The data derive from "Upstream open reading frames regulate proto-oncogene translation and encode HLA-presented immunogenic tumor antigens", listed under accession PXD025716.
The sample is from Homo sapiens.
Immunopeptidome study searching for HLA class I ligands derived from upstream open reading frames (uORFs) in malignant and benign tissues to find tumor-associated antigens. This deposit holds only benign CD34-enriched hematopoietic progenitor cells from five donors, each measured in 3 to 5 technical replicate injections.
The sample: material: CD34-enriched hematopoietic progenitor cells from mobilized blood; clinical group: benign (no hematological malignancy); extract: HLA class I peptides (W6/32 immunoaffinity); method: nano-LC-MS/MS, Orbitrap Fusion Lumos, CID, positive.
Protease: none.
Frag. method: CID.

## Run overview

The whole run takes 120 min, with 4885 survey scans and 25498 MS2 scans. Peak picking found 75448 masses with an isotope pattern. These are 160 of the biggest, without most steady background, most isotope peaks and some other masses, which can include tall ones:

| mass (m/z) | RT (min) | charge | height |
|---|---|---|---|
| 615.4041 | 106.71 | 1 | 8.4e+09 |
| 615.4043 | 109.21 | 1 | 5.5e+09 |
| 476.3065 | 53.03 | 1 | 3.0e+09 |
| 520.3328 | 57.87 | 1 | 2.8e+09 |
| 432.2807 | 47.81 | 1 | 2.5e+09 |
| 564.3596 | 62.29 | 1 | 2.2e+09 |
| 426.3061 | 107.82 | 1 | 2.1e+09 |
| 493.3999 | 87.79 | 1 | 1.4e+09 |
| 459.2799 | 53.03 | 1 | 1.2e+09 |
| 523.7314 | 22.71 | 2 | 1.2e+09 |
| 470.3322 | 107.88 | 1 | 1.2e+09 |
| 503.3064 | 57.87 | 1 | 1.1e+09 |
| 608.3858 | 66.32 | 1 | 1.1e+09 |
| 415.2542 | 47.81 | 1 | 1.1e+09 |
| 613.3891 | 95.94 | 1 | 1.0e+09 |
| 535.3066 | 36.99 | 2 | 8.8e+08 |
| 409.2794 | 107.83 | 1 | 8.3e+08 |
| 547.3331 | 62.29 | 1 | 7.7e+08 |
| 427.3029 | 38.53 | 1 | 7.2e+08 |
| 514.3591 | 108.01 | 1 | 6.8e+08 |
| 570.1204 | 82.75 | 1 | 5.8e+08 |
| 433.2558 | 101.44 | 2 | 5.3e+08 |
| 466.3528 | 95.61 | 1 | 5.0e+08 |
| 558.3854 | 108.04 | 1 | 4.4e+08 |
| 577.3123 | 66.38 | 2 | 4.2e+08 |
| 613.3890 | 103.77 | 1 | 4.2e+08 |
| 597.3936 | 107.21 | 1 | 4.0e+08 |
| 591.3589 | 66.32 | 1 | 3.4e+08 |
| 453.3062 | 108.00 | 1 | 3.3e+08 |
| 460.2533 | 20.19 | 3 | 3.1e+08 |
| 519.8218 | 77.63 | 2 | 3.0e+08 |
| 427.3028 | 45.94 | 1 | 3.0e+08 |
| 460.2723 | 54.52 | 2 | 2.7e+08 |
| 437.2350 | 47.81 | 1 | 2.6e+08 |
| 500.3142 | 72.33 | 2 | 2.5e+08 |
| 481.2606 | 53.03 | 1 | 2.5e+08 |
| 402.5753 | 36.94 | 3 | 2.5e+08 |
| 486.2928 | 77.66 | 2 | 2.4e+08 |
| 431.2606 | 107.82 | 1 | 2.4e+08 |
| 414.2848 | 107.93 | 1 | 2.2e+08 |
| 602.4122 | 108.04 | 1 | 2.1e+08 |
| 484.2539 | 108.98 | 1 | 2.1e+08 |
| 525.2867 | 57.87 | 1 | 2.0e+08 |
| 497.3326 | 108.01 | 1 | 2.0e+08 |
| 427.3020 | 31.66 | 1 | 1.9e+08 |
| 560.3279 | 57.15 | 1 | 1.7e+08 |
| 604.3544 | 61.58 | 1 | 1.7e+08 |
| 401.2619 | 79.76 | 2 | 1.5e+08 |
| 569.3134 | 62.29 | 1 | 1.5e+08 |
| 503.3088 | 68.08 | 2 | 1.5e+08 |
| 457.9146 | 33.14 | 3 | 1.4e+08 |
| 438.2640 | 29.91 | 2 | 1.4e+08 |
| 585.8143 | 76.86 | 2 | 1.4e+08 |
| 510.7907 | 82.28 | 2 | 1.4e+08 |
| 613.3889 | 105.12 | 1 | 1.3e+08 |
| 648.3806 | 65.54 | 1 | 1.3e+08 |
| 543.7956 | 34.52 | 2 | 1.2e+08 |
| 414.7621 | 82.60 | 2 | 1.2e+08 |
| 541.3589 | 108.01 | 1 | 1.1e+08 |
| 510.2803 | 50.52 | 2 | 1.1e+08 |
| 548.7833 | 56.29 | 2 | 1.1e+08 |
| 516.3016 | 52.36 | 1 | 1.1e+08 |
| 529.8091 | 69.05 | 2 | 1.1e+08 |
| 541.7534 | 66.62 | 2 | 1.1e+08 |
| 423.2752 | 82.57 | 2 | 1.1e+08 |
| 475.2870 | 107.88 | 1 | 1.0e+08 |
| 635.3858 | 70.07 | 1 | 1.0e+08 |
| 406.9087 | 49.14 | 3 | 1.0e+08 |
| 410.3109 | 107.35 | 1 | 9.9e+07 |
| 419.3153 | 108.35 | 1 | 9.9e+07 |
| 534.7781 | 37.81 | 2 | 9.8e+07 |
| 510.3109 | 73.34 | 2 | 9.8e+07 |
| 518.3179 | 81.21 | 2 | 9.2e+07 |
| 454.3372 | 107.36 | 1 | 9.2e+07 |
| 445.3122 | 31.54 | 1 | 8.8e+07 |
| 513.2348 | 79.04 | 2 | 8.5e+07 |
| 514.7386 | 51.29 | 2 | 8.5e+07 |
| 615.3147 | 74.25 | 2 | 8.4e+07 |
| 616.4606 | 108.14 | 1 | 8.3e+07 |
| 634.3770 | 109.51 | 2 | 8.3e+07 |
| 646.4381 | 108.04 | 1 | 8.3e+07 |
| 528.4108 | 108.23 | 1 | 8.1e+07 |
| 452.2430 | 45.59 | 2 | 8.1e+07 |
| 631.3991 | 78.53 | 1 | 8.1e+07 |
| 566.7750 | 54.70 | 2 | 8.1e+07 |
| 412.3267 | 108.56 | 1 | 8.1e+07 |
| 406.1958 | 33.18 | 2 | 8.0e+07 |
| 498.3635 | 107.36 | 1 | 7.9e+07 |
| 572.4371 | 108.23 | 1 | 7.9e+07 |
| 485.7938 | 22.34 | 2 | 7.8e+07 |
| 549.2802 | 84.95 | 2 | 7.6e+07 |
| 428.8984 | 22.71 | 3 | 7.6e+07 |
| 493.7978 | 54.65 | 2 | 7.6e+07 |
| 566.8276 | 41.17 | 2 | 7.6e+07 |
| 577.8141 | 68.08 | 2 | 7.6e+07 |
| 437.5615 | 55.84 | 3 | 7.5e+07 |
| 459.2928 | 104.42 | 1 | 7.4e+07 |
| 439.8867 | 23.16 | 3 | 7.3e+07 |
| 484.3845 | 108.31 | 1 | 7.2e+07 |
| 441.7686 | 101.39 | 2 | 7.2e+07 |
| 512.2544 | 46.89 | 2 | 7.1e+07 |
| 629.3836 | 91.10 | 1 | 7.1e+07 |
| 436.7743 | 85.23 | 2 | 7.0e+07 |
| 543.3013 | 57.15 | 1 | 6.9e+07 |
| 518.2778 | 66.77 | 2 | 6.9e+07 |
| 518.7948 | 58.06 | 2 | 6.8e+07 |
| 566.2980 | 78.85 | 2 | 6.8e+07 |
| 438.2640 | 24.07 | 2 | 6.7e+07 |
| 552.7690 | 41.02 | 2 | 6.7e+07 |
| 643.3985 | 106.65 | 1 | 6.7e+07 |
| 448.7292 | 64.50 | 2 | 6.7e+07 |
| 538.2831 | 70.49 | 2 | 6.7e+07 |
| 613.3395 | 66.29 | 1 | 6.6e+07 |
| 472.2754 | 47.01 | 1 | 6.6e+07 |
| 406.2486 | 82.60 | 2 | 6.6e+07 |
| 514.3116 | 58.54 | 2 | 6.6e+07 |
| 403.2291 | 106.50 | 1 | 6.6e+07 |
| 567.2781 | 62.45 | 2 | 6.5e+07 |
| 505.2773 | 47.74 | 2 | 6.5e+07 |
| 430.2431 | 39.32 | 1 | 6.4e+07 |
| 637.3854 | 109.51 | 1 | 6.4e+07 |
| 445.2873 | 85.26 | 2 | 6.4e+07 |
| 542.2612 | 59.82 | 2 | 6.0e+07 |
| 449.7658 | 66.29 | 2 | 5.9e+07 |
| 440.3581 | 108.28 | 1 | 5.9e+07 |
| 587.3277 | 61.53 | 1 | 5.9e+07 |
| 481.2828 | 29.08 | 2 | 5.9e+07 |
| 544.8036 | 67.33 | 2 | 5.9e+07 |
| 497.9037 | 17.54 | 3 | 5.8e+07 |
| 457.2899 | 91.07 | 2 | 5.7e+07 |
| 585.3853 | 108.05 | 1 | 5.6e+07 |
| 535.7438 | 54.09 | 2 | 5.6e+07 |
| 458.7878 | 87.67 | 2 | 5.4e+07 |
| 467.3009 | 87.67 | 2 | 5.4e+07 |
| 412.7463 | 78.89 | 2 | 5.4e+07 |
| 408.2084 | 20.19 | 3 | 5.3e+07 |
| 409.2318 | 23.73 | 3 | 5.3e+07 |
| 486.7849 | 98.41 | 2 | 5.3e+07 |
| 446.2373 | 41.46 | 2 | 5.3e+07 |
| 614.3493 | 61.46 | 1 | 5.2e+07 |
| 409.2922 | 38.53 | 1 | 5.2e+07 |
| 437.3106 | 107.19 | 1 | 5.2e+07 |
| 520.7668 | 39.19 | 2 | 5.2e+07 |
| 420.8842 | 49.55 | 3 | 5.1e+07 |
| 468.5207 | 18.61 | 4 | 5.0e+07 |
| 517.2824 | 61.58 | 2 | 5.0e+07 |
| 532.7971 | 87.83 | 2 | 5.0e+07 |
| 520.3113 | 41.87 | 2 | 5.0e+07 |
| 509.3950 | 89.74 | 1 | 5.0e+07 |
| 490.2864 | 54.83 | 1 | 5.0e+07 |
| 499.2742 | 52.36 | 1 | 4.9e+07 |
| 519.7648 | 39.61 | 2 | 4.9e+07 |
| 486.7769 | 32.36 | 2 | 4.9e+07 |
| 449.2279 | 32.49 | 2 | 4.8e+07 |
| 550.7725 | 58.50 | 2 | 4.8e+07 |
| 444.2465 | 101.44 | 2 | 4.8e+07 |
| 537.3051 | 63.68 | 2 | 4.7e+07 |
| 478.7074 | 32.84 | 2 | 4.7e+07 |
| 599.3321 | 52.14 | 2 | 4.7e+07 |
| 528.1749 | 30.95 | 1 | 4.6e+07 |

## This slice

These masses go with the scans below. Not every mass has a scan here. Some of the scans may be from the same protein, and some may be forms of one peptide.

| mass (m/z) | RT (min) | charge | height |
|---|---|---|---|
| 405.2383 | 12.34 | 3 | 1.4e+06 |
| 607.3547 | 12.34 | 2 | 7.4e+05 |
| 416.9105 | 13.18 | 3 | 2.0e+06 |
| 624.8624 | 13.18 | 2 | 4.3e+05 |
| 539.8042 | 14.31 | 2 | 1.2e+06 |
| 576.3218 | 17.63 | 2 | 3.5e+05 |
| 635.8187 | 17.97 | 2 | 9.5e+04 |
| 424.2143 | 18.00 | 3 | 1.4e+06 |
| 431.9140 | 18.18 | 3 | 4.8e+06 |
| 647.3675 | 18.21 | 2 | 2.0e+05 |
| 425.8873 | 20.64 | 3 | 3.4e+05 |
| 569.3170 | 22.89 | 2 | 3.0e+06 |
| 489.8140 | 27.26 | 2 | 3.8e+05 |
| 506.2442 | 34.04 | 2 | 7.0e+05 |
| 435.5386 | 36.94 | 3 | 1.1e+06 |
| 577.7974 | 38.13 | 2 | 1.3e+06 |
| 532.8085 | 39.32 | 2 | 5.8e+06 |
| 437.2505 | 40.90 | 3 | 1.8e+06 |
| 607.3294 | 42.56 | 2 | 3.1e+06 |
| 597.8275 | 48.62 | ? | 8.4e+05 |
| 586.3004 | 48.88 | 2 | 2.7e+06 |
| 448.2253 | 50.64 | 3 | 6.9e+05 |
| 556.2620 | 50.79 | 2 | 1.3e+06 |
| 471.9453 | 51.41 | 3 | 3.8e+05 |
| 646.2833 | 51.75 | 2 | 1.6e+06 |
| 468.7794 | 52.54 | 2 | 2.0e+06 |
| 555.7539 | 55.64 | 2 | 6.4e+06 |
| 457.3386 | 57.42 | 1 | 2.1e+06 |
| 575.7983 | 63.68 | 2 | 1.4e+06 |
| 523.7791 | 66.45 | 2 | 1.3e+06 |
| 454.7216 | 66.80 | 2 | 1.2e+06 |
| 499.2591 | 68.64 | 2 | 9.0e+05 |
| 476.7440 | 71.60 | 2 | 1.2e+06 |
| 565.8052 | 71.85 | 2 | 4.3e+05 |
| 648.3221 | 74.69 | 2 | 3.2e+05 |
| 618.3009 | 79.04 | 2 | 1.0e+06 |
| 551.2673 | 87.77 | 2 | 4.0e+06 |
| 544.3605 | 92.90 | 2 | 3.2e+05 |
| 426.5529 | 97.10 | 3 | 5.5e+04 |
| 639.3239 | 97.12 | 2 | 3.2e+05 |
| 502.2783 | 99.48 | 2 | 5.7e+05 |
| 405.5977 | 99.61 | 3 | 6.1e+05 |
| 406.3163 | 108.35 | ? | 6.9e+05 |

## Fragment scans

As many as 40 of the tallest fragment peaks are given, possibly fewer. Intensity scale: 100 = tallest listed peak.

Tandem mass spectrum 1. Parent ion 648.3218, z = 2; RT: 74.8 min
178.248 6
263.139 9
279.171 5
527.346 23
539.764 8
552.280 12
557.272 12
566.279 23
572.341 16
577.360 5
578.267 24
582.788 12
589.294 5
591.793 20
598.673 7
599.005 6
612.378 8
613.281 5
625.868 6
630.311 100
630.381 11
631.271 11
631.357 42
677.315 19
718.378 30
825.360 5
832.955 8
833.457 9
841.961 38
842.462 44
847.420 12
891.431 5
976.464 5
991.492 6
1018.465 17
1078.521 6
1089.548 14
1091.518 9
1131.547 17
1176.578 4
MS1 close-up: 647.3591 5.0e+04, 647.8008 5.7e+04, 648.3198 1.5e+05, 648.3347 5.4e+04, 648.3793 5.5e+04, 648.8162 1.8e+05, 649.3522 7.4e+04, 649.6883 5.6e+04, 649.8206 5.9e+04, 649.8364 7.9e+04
Sequence: YLQELAEELST
Est. probability: 0.99
Protein: General transcription factor 3C polypeptide 2 (GTF3C2, Q8WUA4)
Labelled peaks: 578.267 -> y5, 891.431 -> y8, 718.378 -> b6, 847.420 -> b7, 976.464 -> b8, 1089.548 -> b9, 1176.578 -> b10, 630.311 -> b5-NH3

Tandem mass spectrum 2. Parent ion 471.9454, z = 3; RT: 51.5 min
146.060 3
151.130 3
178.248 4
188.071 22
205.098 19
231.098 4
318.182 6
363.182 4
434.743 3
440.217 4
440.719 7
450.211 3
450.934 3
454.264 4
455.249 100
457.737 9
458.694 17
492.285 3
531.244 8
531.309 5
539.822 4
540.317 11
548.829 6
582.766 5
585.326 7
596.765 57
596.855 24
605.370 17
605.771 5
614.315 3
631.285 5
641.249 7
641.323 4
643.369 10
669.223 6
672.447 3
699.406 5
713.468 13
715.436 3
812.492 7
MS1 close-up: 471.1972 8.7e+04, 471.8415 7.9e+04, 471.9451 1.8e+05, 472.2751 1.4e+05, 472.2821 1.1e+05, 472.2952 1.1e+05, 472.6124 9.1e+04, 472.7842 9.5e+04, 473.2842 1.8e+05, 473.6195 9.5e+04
Sequence: KERGVGDIKILW
Est. probability: 0.90
Protein: E3 SUMO-protein ligase RanBP2 (RANBP2, P49792)
Labelled peaks: 205.098 -> y1, 318.182 -> y2, 672.447 -> y5, 643.369 -> y11(2+), 492.285 -> b9(2+), 548.829 -> b10(2+), 605.370 -> b11(2+), 363.182 -> b7-NH3(2+), 539.822 -> b10-H2O(2+), 540.317 -> b10-NH3(2+), 596.855 -> b11-NH3(2+)

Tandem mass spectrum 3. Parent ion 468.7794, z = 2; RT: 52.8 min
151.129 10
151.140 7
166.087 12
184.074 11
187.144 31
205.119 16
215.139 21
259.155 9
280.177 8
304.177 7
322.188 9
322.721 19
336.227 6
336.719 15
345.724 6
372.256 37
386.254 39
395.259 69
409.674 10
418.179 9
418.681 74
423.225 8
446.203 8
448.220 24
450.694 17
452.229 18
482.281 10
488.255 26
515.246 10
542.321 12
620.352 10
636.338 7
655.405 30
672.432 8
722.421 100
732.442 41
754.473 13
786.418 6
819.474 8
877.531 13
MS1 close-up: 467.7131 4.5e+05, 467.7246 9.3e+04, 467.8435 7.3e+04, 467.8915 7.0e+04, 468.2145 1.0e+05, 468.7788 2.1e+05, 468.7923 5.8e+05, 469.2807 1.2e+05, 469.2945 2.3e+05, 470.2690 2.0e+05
Sequence: TIFRTISV
Est. probability: 0.85
Protein: Glutamate-rich WD repeat-containing protein 1 (GRWD1, Q9BQ67)
Labelled peaks: 205.119 -> y2, 722.421 -> y6, 215.139 -> b2, 732.442 -> b6, 819.474 -> b7, 187.144 -> a2

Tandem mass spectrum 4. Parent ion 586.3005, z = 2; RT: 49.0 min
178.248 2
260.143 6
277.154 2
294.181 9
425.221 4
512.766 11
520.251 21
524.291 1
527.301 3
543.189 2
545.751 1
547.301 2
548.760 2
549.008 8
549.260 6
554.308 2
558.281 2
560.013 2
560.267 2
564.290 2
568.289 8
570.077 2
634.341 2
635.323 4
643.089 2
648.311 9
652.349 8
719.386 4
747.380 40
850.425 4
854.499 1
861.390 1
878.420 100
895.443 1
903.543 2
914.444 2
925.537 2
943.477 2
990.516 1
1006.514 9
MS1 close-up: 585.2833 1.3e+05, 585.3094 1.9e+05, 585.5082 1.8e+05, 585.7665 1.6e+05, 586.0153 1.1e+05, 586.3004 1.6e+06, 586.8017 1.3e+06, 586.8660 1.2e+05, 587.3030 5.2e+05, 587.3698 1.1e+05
Sequence: TRFDQVMKF
Est. probability: 0.99
Protein: GPN-loop GTPase 1 (GPN1, Q9HCN4)
Labelled peaks: 294.181 -> y2, 425.221 -> y3, 524.291 -> y4, 652.349 -> y5, 914.444 -> y7, 520.251 -> b4, 648.311 -> b5, 747.380 -> b6, 878.420 -> b7, 1006.514 -> b8, 277.154 -> y2-NH3, 635.323 -> y5-NH3, 861.390 -> b7-NH3, 719.386 -> a6, 850.425 -> a7, 260.143 -> int(MK)

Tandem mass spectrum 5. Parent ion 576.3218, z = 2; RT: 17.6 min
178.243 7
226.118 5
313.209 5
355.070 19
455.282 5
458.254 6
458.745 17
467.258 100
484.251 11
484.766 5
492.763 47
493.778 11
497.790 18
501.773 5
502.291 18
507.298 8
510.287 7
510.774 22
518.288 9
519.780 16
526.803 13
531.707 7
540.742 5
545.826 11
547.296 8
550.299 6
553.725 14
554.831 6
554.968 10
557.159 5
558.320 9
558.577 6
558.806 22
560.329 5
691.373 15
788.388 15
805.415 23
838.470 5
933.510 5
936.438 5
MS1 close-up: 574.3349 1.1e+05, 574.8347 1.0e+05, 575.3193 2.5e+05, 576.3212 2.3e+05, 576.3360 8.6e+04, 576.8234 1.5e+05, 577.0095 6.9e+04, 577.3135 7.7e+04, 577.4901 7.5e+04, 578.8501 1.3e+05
Sequence: KRQFMNKSL
Est. probability: 0.99
Protein: Actin-related protein 2/3 complex subunit 3 (ARPC3, O15145)
Labelled peaks: 560.329 -> b4, 691.373 -> b5, 805.415 -> b6, 933.510 -> b7, 467.258 -> b7(2+), 510.774 -> b8(2+), 788.388 -> b6-NH3, 458.254 -> b7-H2O(2+), 458.745 -> b7-NH3(2+), 501.773 -> b8-H2O(2+)

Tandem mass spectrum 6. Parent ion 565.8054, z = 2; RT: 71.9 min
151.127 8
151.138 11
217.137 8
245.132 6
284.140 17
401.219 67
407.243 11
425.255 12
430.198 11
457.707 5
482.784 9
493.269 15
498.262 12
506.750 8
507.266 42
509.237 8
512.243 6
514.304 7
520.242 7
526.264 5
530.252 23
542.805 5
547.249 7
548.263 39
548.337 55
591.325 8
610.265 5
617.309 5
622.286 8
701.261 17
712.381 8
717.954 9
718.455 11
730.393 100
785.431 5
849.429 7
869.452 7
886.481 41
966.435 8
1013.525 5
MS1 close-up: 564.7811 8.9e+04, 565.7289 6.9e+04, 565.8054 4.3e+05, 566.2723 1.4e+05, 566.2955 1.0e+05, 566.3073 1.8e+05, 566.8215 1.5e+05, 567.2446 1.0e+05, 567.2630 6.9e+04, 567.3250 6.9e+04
Sequence: MLTDRIPWV
Est. probability: 0.98
Protein: Tyrosine-protein kinase JAK3 (JAK3, P52333)
Labelled peaks: 401.219 -> y3, 514.304 -> y4, 785.431 -> y6, 886.481 -> y7, 245.132 -> b2, 617.309 -> b5, 730.393 -> b6, 1013.525 -> b8, 507.266 -> b8(2+), 869.452 -> y7-NH3, 712.381 -> b6-H2O, 498.262 -> b8-H2O(2+), 217.137 -> a2, 284.140 -> int(PW)

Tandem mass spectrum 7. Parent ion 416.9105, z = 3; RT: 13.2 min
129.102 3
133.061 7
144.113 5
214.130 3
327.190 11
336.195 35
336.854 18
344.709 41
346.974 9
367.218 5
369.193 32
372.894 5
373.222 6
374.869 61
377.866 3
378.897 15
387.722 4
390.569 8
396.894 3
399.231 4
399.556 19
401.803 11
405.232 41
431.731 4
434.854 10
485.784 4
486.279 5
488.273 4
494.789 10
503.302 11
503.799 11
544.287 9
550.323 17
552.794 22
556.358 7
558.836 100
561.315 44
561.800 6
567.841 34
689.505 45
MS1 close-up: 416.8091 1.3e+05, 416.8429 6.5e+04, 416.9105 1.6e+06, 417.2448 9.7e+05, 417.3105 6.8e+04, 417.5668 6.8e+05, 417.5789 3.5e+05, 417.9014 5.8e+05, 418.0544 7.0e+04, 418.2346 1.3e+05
Sequence: KRFEGRLTKN
Est. probability: 0.90
Protein: FACT complex subunit SSRP1 (SSRP1, Q08945)
Labelled peaks: 133.061 -> y1, 344.709 -> y6(2+), 561.315 -> b4, 387.722 -> b6(2+), 494.789 -> b8(2+), 558.836 -> b9(2+), 336.195 -> y6-NH3(2+), 544.287 -> b4-NH3, 485.784 -> b8-H2O(2+), 486.279 -> b8-NH3(2+), 550.323 -> b9-NH3(2+)

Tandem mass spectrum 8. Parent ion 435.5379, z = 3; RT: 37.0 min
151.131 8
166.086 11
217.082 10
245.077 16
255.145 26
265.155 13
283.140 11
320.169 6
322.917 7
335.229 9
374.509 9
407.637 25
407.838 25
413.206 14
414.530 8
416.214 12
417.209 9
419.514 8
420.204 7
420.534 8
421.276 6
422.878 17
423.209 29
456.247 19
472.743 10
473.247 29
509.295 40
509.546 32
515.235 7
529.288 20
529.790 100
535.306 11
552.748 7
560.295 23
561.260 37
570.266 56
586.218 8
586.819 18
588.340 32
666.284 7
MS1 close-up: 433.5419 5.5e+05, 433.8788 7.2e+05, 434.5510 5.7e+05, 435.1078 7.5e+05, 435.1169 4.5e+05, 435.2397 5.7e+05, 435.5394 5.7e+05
Sequence: YRFATDRNDF
Est. probability: 0.90
Protein: Mitochondrial import receptor subunit TOM6 homolog (TOMM6, Q96B49)
Labelled peaks: 166.086 -> y1, 666.284 -> y5, 320.169 -> b2, 570.266 -> b9(2+), 561.260 -> b9-H2O(2+)

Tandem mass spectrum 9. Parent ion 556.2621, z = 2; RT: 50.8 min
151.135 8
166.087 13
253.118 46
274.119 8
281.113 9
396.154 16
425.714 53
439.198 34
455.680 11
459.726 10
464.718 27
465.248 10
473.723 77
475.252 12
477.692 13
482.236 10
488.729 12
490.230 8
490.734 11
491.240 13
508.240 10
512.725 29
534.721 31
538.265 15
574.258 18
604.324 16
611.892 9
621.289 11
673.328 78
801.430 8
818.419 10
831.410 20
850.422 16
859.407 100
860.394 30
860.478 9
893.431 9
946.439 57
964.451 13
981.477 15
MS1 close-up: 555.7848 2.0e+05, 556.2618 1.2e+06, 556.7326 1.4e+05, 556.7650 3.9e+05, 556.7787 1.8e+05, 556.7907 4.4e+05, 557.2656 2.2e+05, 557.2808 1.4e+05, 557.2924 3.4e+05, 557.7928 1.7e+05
Sequence: SRQSDVWSF
Est. probability: 0.99
Protein: Tyrosine-protein kinase JAK3 (JAK3, P52333)
Labelled peaks: 166.087 -> y1, 253.118 -> y2, 439.198 -> y3, 538.265 -> y4, 574.258 -> b5, 673.328 -> b6, 859.407 -> b7, 946.439 -> b8, 473.723 -> b8(2+), 464.718 -> b8-H2O(2+), 831.410 -> a7, 274.119 -> int(WS)

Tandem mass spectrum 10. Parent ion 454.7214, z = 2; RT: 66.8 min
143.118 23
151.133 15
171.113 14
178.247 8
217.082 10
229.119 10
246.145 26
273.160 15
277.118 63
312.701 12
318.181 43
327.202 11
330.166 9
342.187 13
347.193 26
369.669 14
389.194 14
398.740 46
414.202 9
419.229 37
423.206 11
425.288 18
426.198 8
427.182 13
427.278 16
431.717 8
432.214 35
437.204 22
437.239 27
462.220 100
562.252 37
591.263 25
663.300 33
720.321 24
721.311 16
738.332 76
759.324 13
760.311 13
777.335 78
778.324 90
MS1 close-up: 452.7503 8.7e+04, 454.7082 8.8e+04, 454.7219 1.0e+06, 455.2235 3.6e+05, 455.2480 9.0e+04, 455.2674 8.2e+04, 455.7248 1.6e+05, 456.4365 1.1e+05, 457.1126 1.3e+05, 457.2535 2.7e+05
Sequence: GLFEDTNL
Est. probability: 0.99
Protein: Histone H3.2 (H3C15, Q71DI3) (or a close relative)
Labelled peaks: 246.145 -> y2, 347.193 -> y3, 462.220 -> y4, 591.263 -> y5, 738.332 -> y6, 171.113 -> b2, 318.181 -> b3, 562.252 -> b5, 663.300 -> b6, 777.335 -> b7, 229.119 -> y2-NH3, 330.166 -> y3-NH3, 720.321 -> y6-H2O, 721.311 -> y6-NH3, 759.324 -> b7-H2O, 760.311 -> b7-NH3, 143.118 -> a2, 217.082 -> int(DT), 277.118 -> int(FE)

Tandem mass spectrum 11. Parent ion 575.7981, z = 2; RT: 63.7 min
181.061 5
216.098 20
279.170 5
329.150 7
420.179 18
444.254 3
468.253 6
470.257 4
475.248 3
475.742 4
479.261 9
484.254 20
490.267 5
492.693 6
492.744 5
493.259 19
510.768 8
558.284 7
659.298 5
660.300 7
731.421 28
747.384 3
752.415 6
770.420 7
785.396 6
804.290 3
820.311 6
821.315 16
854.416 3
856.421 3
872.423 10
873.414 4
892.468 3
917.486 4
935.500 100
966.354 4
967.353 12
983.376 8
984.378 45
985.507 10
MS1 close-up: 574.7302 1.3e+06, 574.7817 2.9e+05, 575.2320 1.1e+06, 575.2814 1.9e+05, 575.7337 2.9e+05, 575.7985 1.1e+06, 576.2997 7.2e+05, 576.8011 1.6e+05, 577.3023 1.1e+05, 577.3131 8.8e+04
Sequence: SQPKSWASLF
Est. probability: 0.90
Protein: Ubiquitin carboxyl-terminal hydrolase 10 (USP10, Q14694)
Labelled peaks: 279.170 -> y2, 935.500 -> y8, 468.253 -> y8(2+), 216.098 -> b2, 785.396 -> b7, 872.423 -> b8, 985.507 -> b9, 493.259 -> b9(2+), 917.486 -> y8-H2O, 854.416 -> b8-H2O, 484.254 -> b9-H2O(2+)

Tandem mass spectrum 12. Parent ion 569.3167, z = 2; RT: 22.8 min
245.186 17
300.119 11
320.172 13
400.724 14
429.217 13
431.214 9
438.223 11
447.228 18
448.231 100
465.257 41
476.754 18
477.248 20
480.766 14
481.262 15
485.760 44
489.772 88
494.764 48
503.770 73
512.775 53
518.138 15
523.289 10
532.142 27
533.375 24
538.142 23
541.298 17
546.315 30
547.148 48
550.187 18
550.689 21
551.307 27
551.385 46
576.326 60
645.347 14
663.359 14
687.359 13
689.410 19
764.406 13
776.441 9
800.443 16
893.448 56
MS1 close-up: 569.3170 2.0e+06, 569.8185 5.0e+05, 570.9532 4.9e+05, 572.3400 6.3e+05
Sequence: RYQKSTELL
Est. probability: 0.99
Protein: Histone H3.2 (H3C15, Q71DI3) (or a close relative)
Labelled peaks: 245.186 -> y2, 320.172 -> b2, 448.231 -> b3, 576.326 -> b4, 663.359 -> b5, 764.406 -> b6, 893.448 -> b7, 447.228 -> b7(2+), 503.770 -> b8(2+), 645.347 -> b5-H2O, 438.223 -> b7-H2O(2+), 494.764 -> b8-H2O(2+), 431.214 -> int(STEL)

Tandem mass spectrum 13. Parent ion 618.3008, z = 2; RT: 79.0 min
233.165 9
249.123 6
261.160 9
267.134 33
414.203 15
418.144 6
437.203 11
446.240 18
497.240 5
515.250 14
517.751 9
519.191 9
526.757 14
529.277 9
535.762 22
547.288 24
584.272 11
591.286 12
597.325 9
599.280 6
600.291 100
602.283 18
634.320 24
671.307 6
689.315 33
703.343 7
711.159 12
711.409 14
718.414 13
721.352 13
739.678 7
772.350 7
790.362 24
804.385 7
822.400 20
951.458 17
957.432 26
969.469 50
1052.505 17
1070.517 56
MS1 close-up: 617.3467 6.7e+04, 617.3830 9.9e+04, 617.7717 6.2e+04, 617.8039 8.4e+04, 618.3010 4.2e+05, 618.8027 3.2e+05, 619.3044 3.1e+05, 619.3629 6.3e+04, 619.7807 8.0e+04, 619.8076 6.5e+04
Sequence: IFGQTSSTFTF
Est. probability: 0.99
Protein: E3 SUMO-protein ligase RanBP2 (RANBP2, P49792) (or a close relative)
Labelled peaks: 267.134 -> y2, 414.203 -> y3, 515.250 -> y4, 602.283 -> y5, 689.315 -> y6, 790.362 -> y7, 261.160 -> b2, 446.240 -> b4, 547.288 -> b5, 634.320 -> b6, 721.352 -> b7, 822.400 -> b8, 969.469 -> b9, 1070.517 -> b10, 249.123 -> y2-H2O, 497.240 -> y4-H2O, 584.272 -> y5-H2O, 671.307 -> y6-H2O, 772.350 -> y7-H2O, 957.432 -> y9-H2O, 529.277 -> b5-H2O, 703.343 -> b7-H2O, 804.385 -> b8-H2O, 951.458 -> b9-H2O, 1052.505 -> b10-H2O, 233.165 -> a2, 437.203 -> int(STFT)

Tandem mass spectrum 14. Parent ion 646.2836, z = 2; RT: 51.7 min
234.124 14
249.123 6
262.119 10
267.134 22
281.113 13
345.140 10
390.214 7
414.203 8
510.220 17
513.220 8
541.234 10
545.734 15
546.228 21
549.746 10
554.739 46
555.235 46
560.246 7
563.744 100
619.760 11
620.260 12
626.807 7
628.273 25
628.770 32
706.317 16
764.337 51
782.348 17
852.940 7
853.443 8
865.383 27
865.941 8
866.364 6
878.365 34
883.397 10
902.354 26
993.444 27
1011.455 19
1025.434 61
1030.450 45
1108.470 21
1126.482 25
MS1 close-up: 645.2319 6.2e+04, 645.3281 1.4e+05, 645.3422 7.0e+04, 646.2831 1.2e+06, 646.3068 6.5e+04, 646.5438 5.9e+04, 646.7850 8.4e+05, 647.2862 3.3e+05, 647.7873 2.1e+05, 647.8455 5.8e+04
Sequence: NFKSNDGDFTF
Est. probability: 0.99
Protein: E3 SUMO-protein ligase RanBP2 (RANBP2, P49792)
Labelled peaks: 267.134 -> y2, 414.203 -> y3, 902.354 -> y8, 1030.450 -> y9, 262.119 -> b2, 390.214 -> b3, 706.317 -> b6, 878.365 -> b8, 1025.434 -> b9, 513.220 -> b9(2+), 1126.482 -> b10, 563.744 -> b10(2+), 249.123 -> y2-H2O, 1108.470 -> b10-H2O, 554.739 -> b10-H2O(2+), 555.235 -> b10-NH3(2+), 234.124 -> a2

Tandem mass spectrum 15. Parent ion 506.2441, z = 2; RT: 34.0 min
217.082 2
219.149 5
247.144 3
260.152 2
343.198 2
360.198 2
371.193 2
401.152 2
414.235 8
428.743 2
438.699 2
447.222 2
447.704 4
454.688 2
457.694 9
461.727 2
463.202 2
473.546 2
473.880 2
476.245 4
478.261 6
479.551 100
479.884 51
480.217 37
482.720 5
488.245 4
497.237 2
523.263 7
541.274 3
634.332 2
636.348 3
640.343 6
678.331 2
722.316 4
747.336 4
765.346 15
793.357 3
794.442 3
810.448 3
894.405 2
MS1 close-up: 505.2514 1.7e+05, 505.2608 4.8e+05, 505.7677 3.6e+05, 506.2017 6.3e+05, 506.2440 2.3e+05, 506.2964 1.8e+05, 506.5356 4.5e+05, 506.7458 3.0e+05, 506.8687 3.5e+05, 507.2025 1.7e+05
Sequence: FVKDGMDTV
Est. probability: 0.90
Protein: E3 SUMO-protein ligase RanBP2 (RANBP2, P49792)
Labelled peaks: 765.346 -> y7, 247.144 -> b2, 678.331 -> b6, 793.357 -> b7, 894.405 -> b8, 447.704 -> b8(2+), 747.336 -> y7-H2O, 438.699 -> b8-H2O(2+), 219.149 -> a2, 497.237 -> precursor-H2O(2+)

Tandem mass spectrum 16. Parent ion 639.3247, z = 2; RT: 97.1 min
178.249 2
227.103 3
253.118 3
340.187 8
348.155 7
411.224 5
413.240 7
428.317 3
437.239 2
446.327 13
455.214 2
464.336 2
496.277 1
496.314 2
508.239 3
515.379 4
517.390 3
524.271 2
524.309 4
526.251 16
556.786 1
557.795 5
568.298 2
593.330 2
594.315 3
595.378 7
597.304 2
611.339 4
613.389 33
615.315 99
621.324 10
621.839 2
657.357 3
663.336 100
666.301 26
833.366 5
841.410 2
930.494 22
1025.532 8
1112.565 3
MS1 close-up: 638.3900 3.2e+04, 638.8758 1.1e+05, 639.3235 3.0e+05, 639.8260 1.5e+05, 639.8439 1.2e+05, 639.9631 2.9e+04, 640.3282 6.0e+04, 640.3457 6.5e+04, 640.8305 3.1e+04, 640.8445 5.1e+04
Sequence: AEFPGLPEALSF
Est. probability: 0.90
Protein: Tyrosine-protein kinase JAK3 (JAK3, P52333)
Labelled peaks: 253.118 -> y2, 437.239 -> y4, 663.336 -> y6, 930.494 -> y9, 348.155 -> b3, 615.315 -> b6, 841.410 -> b8, 1025.532 -> b10, 1112.565 -> b11, 597.304 -> b6-H2O, 227.103 -> int(PE), 340.187 -> int(LPE), 411.224 -> int(LPEA)

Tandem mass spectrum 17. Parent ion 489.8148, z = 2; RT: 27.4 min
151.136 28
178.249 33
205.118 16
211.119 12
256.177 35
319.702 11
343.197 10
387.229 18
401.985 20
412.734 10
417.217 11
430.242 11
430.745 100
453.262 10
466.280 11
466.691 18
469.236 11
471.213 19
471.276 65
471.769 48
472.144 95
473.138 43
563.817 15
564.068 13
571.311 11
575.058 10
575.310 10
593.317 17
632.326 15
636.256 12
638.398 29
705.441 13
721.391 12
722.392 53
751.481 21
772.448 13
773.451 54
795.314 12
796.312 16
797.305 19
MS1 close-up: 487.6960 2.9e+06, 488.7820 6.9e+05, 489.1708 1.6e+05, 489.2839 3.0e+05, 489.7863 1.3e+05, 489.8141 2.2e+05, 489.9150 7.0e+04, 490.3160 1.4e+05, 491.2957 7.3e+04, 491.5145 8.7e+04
Sequence: ARIPPVAVR
Est. probability: 0.75
Protein: Chromodomain-helicase-DNA-binding protein 4 (CHD4, Q14839), if the peptide is right
Labelled peaks: 638.398 -> y6, 319.702 -> y6(2+), 751.481 -> y7, 705.441 -> b7, 256.177 -> y2-H2O, 211.119 -> b2-NH3

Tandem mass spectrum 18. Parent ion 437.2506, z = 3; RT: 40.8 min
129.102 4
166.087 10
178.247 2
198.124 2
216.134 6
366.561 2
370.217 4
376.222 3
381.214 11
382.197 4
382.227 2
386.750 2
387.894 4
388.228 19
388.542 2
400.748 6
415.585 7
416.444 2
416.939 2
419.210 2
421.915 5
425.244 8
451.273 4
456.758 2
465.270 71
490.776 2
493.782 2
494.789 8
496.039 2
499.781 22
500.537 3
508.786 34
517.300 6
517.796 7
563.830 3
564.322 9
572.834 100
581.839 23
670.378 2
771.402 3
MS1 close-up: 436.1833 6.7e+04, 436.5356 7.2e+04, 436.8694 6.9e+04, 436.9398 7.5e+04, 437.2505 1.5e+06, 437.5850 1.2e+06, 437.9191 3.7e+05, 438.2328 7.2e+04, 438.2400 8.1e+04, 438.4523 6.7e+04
Sequence: RRLNFLESKF
Est. probability: 0.90
Protein: AMP deaminase 3 (AMPD3, Q01432)
Labelled peaks: 166.087 -> y1, 381.214 -> y3, 400.748 -> b6(2+), 465.270 -> b7(2+), 508.786 -> b8(2+), 572.834 -> b9(2+), 670.378 -> b5-NH3, 456.758 -> b7-NH3(2+), 499.781 -> b8-H2O(2+), 563.830 -> b9-H2O(2+), 564.322 -> b9-NH3(2+), 198.124 -> int(SK-H2O), 216.134 -> int(SK)

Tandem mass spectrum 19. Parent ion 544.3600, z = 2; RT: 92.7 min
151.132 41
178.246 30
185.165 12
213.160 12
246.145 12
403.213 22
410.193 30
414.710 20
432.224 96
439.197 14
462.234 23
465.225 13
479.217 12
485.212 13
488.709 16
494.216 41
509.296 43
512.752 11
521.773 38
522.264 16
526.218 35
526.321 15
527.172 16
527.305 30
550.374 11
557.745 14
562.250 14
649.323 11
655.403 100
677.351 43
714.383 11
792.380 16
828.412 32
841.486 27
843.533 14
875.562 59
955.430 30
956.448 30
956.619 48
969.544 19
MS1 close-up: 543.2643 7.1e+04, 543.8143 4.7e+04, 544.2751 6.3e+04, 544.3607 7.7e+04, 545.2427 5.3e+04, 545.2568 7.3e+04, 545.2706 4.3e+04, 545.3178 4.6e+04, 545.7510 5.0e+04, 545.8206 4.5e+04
Sequence: VLFELKLLL
Est. probability: 0.70
Not ruled out: IVFLTVGLLL, probability 0.10; LVLFELKLL, probability 0.10
Protein: Nuclear pore complex protein Nup93 (NUP93, Q8N1F7), if the peptide is right
Labelled peaks (best match): 875.562 -> y7, 213.160 -> b2, 843.533 -> b7, 956.619 -> b8, 185.165 -> a2

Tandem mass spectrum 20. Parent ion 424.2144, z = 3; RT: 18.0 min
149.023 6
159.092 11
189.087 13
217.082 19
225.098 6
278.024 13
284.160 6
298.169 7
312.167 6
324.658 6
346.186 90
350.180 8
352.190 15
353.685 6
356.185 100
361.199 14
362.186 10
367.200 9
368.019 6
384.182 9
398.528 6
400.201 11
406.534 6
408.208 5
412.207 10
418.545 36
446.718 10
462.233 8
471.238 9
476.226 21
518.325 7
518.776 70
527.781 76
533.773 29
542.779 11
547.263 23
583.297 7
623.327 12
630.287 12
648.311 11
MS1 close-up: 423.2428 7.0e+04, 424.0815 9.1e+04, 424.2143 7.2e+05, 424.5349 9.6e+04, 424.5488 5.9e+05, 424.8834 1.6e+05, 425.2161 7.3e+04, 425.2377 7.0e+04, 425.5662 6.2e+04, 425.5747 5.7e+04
Sequence: SEIRHTADRW
Est. probability: 0.99
Protein: Heat shock protein beta-1 (HSPB1, P04792)
Labelled peaks: 361.199 -> y2, 476.226 -> y3, 547.263 -> y4, 648.311 -> y5, 324.658 -> y5(2+), 471.238 -> y7(2+), 527.781 -> y8(2+), 352.190 -> y8(3+), 217.082 -> b2, 623.327 -> b5, 312.167 -> b5(2+), 533.773 -> b9(2+), 384.182 -> y6-H2O(2+), 462.233 -> y7-H2O(2+), 518.776 -> y8-H2O(2+), 583.297 -> y9-H2O(2+), 353.685 -> b6-H2O(2+), 446.718 -> b8-H2O(2+), 189.087 -> a2, 159.092 -> W immonium

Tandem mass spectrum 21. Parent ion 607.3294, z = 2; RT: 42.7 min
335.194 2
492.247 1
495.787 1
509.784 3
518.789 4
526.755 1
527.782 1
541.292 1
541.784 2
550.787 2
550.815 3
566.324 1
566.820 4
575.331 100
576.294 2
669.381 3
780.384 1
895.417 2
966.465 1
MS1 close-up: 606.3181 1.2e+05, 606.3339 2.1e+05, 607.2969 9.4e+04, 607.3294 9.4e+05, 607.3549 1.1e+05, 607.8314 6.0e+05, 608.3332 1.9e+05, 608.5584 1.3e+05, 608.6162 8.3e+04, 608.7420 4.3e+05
Sequence: not identified

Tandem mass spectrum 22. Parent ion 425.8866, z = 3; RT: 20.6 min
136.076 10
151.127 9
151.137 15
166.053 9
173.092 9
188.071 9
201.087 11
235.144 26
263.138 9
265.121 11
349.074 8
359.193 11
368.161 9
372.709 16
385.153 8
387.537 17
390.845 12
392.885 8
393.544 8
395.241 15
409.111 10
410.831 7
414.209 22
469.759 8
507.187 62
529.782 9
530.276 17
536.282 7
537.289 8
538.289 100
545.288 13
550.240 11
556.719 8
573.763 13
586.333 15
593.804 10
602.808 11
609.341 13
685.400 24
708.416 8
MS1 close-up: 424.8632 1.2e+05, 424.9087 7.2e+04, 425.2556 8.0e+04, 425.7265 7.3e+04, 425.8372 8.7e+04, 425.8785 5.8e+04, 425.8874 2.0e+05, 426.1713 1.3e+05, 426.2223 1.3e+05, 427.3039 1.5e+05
Sequence: AEHNSKIKYW
Est. probability: 0.99
Protein: Structural maintenance of chromosomes protein 4 (SMC4, Q9NTJ3)
Labelled peaks: 368.161 -> y2, 609.341 -> y4, 469.759 -> y7(2+), 538.289 -> y8(2+), 359.193 -> y8(3+), 602.808 -> y9(2+), 201.087 -> b2, 536.282 -> b9(2+), 593.804 -> y9-H2O(2+), 173.092 -> a2, 136.076 -> Y immonium

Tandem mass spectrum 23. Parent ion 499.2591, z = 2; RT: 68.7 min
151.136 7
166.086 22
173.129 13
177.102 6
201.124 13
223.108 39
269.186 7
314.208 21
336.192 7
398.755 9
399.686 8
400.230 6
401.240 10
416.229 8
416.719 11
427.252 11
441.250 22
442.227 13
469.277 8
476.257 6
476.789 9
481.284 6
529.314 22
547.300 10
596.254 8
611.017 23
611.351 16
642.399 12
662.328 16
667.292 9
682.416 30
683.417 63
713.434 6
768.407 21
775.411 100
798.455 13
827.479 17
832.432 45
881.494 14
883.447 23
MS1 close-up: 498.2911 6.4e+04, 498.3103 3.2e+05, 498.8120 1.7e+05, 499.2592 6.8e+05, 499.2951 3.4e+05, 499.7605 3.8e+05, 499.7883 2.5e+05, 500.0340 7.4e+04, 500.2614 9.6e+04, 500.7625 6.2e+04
Sequence: GRSVFDIGF
Est. probability: 0.99
Protein: RNA 5'-monophosphate methyltransferase (BCDIN3D, Q7Z5W3)
Labelled peaks: 166.086 -> y1, 223.108 -> y2, 336.192 -> y3, 400.230 -> b4, 547.300 -> b5, 662.328 -> b6, 775.411 -> b7, 832.432 -> b8, 416.719 -> b8(2+)
Apparently also in the isolation window: VANAIIHLF [z=2] - 416.229 -> y3, 469.277 -> b5, 529.314 -> y4, 642.399 -> y5, 713.434 -> y6, 827.479 -> y7

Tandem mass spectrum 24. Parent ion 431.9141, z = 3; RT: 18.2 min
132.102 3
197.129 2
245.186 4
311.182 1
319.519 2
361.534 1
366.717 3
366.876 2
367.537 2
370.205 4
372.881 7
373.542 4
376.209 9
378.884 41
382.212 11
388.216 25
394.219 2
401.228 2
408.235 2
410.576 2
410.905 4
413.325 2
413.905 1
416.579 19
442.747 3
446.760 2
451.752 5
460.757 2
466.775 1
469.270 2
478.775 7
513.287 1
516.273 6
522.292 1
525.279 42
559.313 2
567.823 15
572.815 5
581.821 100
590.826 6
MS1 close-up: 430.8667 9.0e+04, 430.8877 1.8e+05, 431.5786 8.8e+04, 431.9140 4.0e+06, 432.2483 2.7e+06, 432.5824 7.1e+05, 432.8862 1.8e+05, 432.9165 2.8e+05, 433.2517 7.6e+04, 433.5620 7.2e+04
Relative to scan 12, the neutral mass is about 156.10 Da heavier. Shared peaks include scan 12's y2. Moved by the same mass, divided by the ion's charge: that scan's b7(2+) to 525.279 (b8(2+) here), b8(2+) to 581.821 (b9(2+) here).
Sequence: RRYQKSTELL
Est. probability: 0.90
Protein: Histone H3.2 (H3C15, Q71DI3) (or a close relative)
Labelled peaks: 132.102 -> y1, 245.186 -> y2, 366.717 -> b5(2+), 460.757 -> b7(2+), 525.279 -> b8(2+), 581.821 -> b9(2+), 401.228 -> b6-H2O(2+), 451.752 -> b7-H2O(2+), 516.273 -> b8-H2O(2+), 572.815 -> b9-H2O(2+)

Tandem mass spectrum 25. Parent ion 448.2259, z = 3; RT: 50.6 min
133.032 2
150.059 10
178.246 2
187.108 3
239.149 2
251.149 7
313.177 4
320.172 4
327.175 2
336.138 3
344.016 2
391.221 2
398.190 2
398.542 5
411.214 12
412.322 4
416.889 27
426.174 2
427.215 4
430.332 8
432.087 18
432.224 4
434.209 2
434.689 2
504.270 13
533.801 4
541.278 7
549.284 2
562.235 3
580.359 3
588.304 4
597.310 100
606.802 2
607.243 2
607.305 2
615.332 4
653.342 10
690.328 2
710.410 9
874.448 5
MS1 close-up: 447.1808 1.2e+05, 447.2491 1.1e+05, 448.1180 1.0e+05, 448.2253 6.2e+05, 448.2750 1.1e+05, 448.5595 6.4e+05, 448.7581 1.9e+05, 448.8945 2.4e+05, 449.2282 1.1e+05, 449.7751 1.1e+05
Sequence: YRYGIKPEWM
Est. probability: 0.99
Protein: Chromodomain-helicase-DNA-binding protein 4 (CHD4, Q14839) (or a close relative)
Labelled peaks: 150.059 -> y1, 336.138 -> y2, 562.235 -> y4, 690.328 -> y5, 320.172 -> b2, 653.342 -> b5, 327.175 -> b5(2+), 391.221 -> b6(2+), 504.270 -> b8(2+), 597.310 -> b9(2+), 588.304 -> b9-H2O(2+), 541.278 -> int(KPEW)

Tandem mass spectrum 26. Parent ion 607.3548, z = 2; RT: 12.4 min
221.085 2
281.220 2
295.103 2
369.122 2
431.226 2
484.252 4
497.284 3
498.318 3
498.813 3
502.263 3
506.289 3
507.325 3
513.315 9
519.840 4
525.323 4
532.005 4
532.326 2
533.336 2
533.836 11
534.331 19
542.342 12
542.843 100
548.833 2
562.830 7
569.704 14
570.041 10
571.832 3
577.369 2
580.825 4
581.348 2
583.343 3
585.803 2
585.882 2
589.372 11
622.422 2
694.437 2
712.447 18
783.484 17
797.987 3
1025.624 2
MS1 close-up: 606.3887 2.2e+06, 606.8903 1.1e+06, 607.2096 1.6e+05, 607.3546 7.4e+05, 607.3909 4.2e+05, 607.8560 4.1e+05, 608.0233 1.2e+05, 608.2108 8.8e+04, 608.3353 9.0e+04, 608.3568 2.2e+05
Sequence: STGGKAPRKQLA
Est. probability: 0.90
Protein: Histone H3.2 (H3C15, Q71DI3) (or a close relative)
Labelled peaks: 712.447 -> y6, 783.484 -> y7, 1025.624 -> y10, 513.315 -> y10(2+), 431.226 -> b5, 502.263 -> b6, 506.289 -> b10(2+), 562.830 -> b11(2+), 484.252 -> b6-H2O, 497.284 -> b10-H2O(2+)

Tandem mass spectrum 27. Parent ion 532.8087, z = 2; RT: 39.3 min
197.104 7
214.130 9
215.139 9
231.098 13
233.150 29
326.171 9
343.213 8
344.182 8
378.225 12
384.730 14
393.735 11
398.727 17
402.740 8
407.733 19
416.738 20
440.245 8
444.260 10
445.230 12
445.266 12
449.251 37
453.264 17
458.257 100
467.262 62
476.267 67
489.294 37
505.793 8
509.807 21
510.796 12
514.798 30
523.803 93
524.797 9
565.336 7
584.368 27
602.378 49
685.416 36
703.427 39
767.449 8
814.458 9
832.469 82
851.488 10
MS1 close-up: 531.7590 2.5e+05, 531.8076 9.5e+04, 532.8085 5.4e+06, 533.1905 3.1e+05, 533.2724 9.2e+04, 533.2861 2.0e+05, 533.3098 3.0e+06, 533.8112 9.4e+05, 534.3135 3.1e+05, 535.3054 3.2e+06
Sequence: GRFKLTETL
Est. probability: 0.99
Protein: Probable helicase with zinc finger domain (HELZ, P42694)
Labelled peaks: 233.150 -> y2, 851.488 -> y7, 214.130 -> b2, 489.294 -> b4, 602.378 -> b5, 703.427 -> b6, 832.469 -> b7, 416.738 -> b7(2+), 467.262 -> b8(2+), 215.139 -> y2-H2O, 344.182 -> y3-H2O, 445.230 -> y4-H2O, 197.104 -> b2-NH3, 584.368 -> b5-H2O, 685.416 -> b6-H2O, 343.213 -> b6-H2O(2+), 814.458 -> b7-H2O, 407.733 -> b7-H2O(2+), 458.257 -> b8-H2O(2+), 523.803 -> precursor-H2O(2+), 231.098 -> int(TE)

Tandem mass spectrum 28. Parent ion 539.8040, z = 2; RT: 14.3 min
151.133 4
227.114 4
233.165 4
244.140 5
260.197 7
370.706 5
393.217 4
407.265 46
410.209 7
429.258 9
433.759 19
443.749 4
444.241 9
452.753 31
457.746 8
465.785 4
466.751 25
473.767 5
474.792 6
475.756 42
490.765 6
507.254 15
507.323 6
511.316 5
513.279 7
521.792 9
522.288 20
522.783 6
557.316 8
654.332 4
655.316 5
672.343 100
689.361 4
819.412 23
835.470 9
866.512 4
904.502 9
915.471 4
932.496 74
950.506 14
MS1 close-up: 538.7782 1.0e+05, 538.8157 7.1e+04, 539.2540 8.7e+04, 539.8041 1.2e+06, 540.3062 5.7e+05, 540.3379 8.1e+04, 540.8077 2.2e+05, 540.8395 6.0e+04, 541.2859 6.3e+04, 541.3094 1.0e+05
Sequence: SRGKQDFLK
Est. probability: 0.99
Protein: E3 SUMO-protein ligase RanBP2 (RANBP2, P49792) (or a close relative)
Labelled peaks: 260.197 -> y2, 407.265 -> y3, 522.288 -> y4, 835.470 -> y7, 244.140 -> b2, 429.258 -> b4, 557.316 -> b5, 672.343 -> b6, 819.412 -> b7, 410.209 -> b7(2+), 932.496 -> b8, 466.751 -> b8(2+), 227.114 -> b2-NH3, 654.332 -> b6-H2O, 655.316 -> b6-NH3, 915.471 -> b8-NH3, 457.746 -> b8-H2O(2+), 904.502 -> a8

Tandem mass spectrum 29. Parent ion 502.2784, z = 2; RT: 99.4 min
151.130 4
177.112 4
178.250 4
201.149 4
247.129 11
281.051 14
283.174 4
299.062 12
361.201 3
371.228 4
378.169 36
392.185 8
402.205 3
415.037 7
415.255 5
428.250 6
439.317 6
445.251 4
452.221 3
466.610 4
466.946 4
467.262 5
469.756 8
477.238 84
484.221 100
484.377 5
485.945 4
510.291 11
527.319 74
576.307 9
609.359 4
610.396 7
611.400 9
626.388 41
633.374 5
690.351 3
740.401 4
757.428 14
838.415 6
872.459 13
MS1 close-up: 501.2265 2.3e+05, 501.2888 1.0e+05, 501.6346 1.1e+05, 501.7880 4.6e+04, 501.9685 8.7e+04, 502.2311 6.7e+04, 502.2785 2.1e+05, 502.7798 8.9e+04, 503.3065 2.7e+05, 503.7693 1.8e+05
Sequence: SLLNVVMDL
Est. probability: 0.99
Protein: Chromodomain-helicase-DNA-binding protein 4 (CHD4, Q14839)
Labelled peaks: 247.129 -> y2, 378.169 -> y3, 477.238 -> y4, 576.307 -> y5, 690.351 -> y6, 428.250 -> b4, 527.319 -> b5, 626.388 -> b6, 757.428 -> b7, 872.459 -> b8, 510.291 -> b5-NH3, 609.359 -> b6-NH3, 740.401 -> b7-NH3

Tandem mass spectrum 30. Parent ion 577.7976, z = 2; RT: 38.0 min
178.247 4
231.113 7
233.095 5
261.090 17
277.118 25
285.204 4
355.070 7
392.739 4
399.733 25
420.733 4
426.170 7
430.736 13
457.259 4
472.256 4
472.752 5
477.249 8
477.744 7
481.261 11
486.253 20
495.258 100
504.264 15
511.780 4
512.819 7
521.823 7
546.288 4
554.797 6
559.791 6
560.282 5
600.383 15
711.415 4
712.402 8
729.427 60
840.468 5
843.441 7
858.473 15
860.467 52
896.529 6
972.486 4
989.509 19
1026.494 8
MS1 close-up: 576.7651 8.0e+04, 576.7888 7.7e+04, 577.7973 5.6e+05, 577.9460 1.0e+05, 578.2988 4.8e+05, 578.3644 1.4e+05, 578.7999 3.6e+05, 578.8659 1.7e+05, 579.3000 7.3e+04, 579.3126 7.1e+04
Sequence: KRTTLEMEF
Est. probability: 0.99
Protein: Rho GTPase-activating protein 45 (ARHGAP45, Q92619)
Labelled peaks: 426.170 -> y3, 1026.494 -> y8, 285.204 -> b2, 600.383 -> b5, 729.427 -> b6, 860.467 -> b7, 430.736 -> b7(2+), 989.509 -> b8, 495.258 -> b8(2+), 277.118 -> y2-H2O, 711.415 -> b6-H2O, 712.402 -> b6-NH3, 843.441 -> b7-NH3, 972.486 -> b8-NH3, 486.253 -> b8-H2O(2+), 233.095 -> int(EM-CO), 261.090 -> int(EM)

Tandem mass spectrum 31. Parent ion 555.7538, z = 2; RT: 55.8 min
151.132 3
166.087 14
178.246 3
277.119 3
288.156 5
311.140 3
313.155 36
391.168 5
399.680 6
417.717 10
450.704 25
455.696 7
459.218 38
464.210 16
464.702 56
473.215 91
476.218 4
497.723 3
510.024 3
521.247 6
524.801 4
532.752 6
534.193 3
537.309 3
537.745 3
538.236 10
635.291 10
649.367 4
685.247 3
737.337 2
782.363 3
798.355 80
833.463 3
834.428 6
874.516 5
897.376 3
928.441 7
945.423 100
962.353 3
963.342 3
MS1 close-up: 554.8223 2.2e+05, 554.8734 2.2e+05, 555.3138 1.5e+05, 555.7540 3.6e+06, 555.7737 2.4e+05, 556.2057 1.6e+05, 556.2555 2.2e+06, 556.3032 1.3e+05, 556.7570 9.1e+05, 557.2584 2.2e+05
Sequence: GRSGYNYFF
Est. probability: 0.99
Protein: Phosphatidylinositol-3,5-bisphosphate 3-phosphatase MTMR14 (MTMR14, Q8NCE2)
Labelled peaks: 166.087 -> y1, 313.155 -> y2, 476.218 -> y3, 897.376 -> y7, 521.247 -> b5, 635.291 -> b6, 798.355 -> b7, 399.680 -> b7(2+), 945.423 -> b8, 473.215 -> b8(2+), 391.168 -> b7-NH3(2+), 464.210 -> b8-H2O(2+), 464.702 -> b8-NH3(2+), 311.140 -> int(YF)

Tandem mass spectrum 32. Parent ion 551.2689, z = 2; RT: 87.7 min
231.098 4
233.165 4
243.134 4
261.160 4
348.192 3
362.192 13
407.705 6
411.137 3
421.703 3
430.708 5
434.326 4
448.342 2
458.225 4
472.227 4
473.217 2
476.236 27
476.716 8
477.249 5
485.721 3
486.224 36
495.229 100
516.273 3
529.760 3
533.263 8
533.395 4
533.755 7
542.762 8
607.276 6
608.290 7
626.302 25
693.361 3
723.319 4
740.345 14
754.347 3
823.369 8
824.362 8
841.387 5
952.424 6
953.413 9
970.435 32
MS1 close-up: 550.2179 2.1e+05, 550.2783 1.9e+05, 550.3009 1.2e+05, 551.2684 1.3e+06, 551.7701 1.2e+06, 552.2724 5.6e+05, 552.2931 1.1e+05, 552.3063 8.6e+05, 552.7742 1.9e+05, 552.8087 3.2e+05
Sequence: FLSFMNTEL
Est. probability: 0.99
Protein: Protein S100-A11 (S100A11, P31949)
Labelled peaks: 362.192 -> y3, 476.236 -> y4, 607.276 -> y5, 754.347 -> y6, 261.160 -> b2, 348.192 -> b3, 626.302 -> b5, 740.345 -> b6, 841.387 -> b7, 970.435 -> b8, 243.134 -> y2-H2O, 458.225 -> y4-H2O, 477.249 -> b4-H2O, 608.290 -> b5-H2O, 723.319 -> b6-NH3, 824.362 -> b7-NH3, 952.424 -> b8-H2O, 953.413 -> b8-NH3, 233.165 -> a2, 231.098 -> int(TE)

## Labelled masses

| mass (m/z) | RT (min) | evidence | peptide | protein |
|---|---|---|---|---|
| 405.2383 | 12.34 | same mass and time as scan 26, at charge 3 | STGGKAPRKQLA | H3C15 (or a close relative) |
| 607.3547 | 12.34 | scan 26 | STGGKAPRKQLA | H3C15 (or a close relative) |
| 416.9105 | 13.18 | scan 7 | KRFEGRLTKN | SSRP1 |
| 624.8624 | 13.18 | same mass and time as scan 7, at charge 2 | KRFEGRLTKN | SSRP1 |
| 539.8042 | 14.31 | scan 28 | SRGKQDFLK | RANBP2 (or a close relative) |
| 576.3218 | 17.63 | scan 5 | KRQFMNKSL | ARPC3 |
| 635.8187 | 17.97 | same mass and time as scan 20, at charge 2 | SEIRHTADRW | HSPB1 |
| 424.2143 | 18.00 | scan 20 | SEIRHTADRW | HSPB1 |
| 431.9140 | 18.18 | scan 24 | RRYQKSTELL | H3C15 (or a close relative) |
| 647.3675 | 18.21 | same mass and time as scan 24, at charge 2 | RRYQKSTELL | H3C15 (or a close relative) |
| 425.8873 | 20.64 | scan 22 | AEHNSKIKYW | SMC4 |
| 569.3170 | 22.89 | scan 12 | RYQKSTELL | H3C15 (or a close relative) |
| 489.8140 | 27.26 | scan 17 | ARIPPVAVR (uncertain) | CHD4, if the peptide is right |
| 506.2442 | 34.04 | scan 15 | FVKDGMDTV | RANBP2 |
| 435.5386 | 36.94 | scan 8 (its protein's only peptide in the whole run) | YRFATDRNDF | TOMM6 (rests on one peptide) |
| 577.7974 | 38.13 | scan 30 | KRTTLEMEF | ARHGAP45 |
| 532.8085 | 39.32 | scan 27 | GRFKLTETL | HELZ |
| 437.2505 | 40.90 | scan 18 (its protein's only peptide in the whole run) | RRLNFLESKF | AMPD3 (rests on one peptide) |
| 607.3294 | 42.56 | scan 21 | unknown | - |
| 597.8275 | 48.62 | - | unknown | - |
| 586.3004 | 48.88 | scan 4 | TRFDQVMKF | GPN1 |
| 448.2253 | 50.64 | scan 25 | YRYGIKPEWM | CHD4 (or a close relative) |
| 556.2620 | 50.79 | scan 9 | SRQSDVWSF | JAK3 |
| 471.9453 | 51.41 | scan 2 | KERGVGDIKILW | RANBP2 |
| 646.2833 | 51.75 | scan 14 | NFKSNDGDFTF | RANBP2 |
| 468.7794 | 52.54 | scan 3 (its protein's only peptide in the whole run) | TIFRTISV | GRWD1 (rests on one peptide) |
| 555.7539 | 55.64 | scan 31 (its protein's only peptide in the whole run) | GRSGYNYFF | MTMR14 (rests on one peptide) |
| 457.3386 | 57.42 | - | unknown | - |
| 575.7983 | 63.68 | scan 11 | SQPKSWASLF | USP10 |
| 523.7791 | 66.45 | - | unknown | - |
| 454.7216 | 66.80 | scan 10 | GLFEDTNL | H3C15 (or a close relative) |
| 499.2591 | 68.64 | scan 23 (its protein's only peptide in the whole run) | GRSVFDIGF | BCDIN3D (rests on one peptide) |
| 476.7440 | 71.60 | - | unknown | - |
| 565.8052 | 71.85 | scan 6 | MLTDRIPWV | JAK3 |
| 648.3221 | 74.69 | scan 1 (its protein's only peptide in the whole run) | YLQELAEELST | GTF3C2 (rests on one peptide) |
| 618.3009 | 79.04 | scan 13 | IFGQTSSTFTF | RANBP2 (or a close relative) |
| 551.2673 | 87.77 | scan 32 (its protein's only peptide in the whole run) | FLSFMNTEL | S100A11 (rests on one peptide) |
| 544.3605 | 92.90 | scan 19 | VLFELKLLL (uncertain) | NUP93, if the peptide is right |
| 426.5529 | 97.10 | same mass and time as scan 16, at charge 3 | AEFPGLPEALSF | JAK3 |
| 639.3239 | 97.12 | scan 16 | AEFPGLPEALSF | JAK3 |
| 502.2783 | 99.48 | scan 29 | SLLNVVMDL | CHD4 |
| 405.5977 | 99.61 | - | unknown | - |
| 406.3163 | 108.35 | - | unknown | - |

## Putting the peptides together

- Scans 2, 13, 14, 15 and 28: 5 peptides of E3 SUMO-protein ligase RanBP2 (RANBP2, P49792). These scans cover residues 362-370, 1036-1046, 1937-1947, 2951-2962 and 3191-3199 of its 3224 residues. 2 of the peptides could also come from a close relative.
- Scans 6, 9 and 16: 3 peptides of Tyrosine-protein kinase JAK3 (JAK3, P52333). These scans cover residues 330-341, 683-691 and 1005-1013 of its 1124 residues.
- Scans 10, 12, 24 and 26: 4 peptides of Histone H3.2 (H3C15, Q71DI3). These scans cover residues 11-22, 53-62 and 103-110 of its 136 residues. Each could also come from a close relative.
- Scans 25 and 29: 2 peptides of Chromodomain-helicase-DNA-binding protein 4 (CHD4, Q14839). These scans cover residues 613-622 and 1007-1015 of its 1912 residues. 1 of the peptides could also come from a close relative. Scan 17 may belong here too.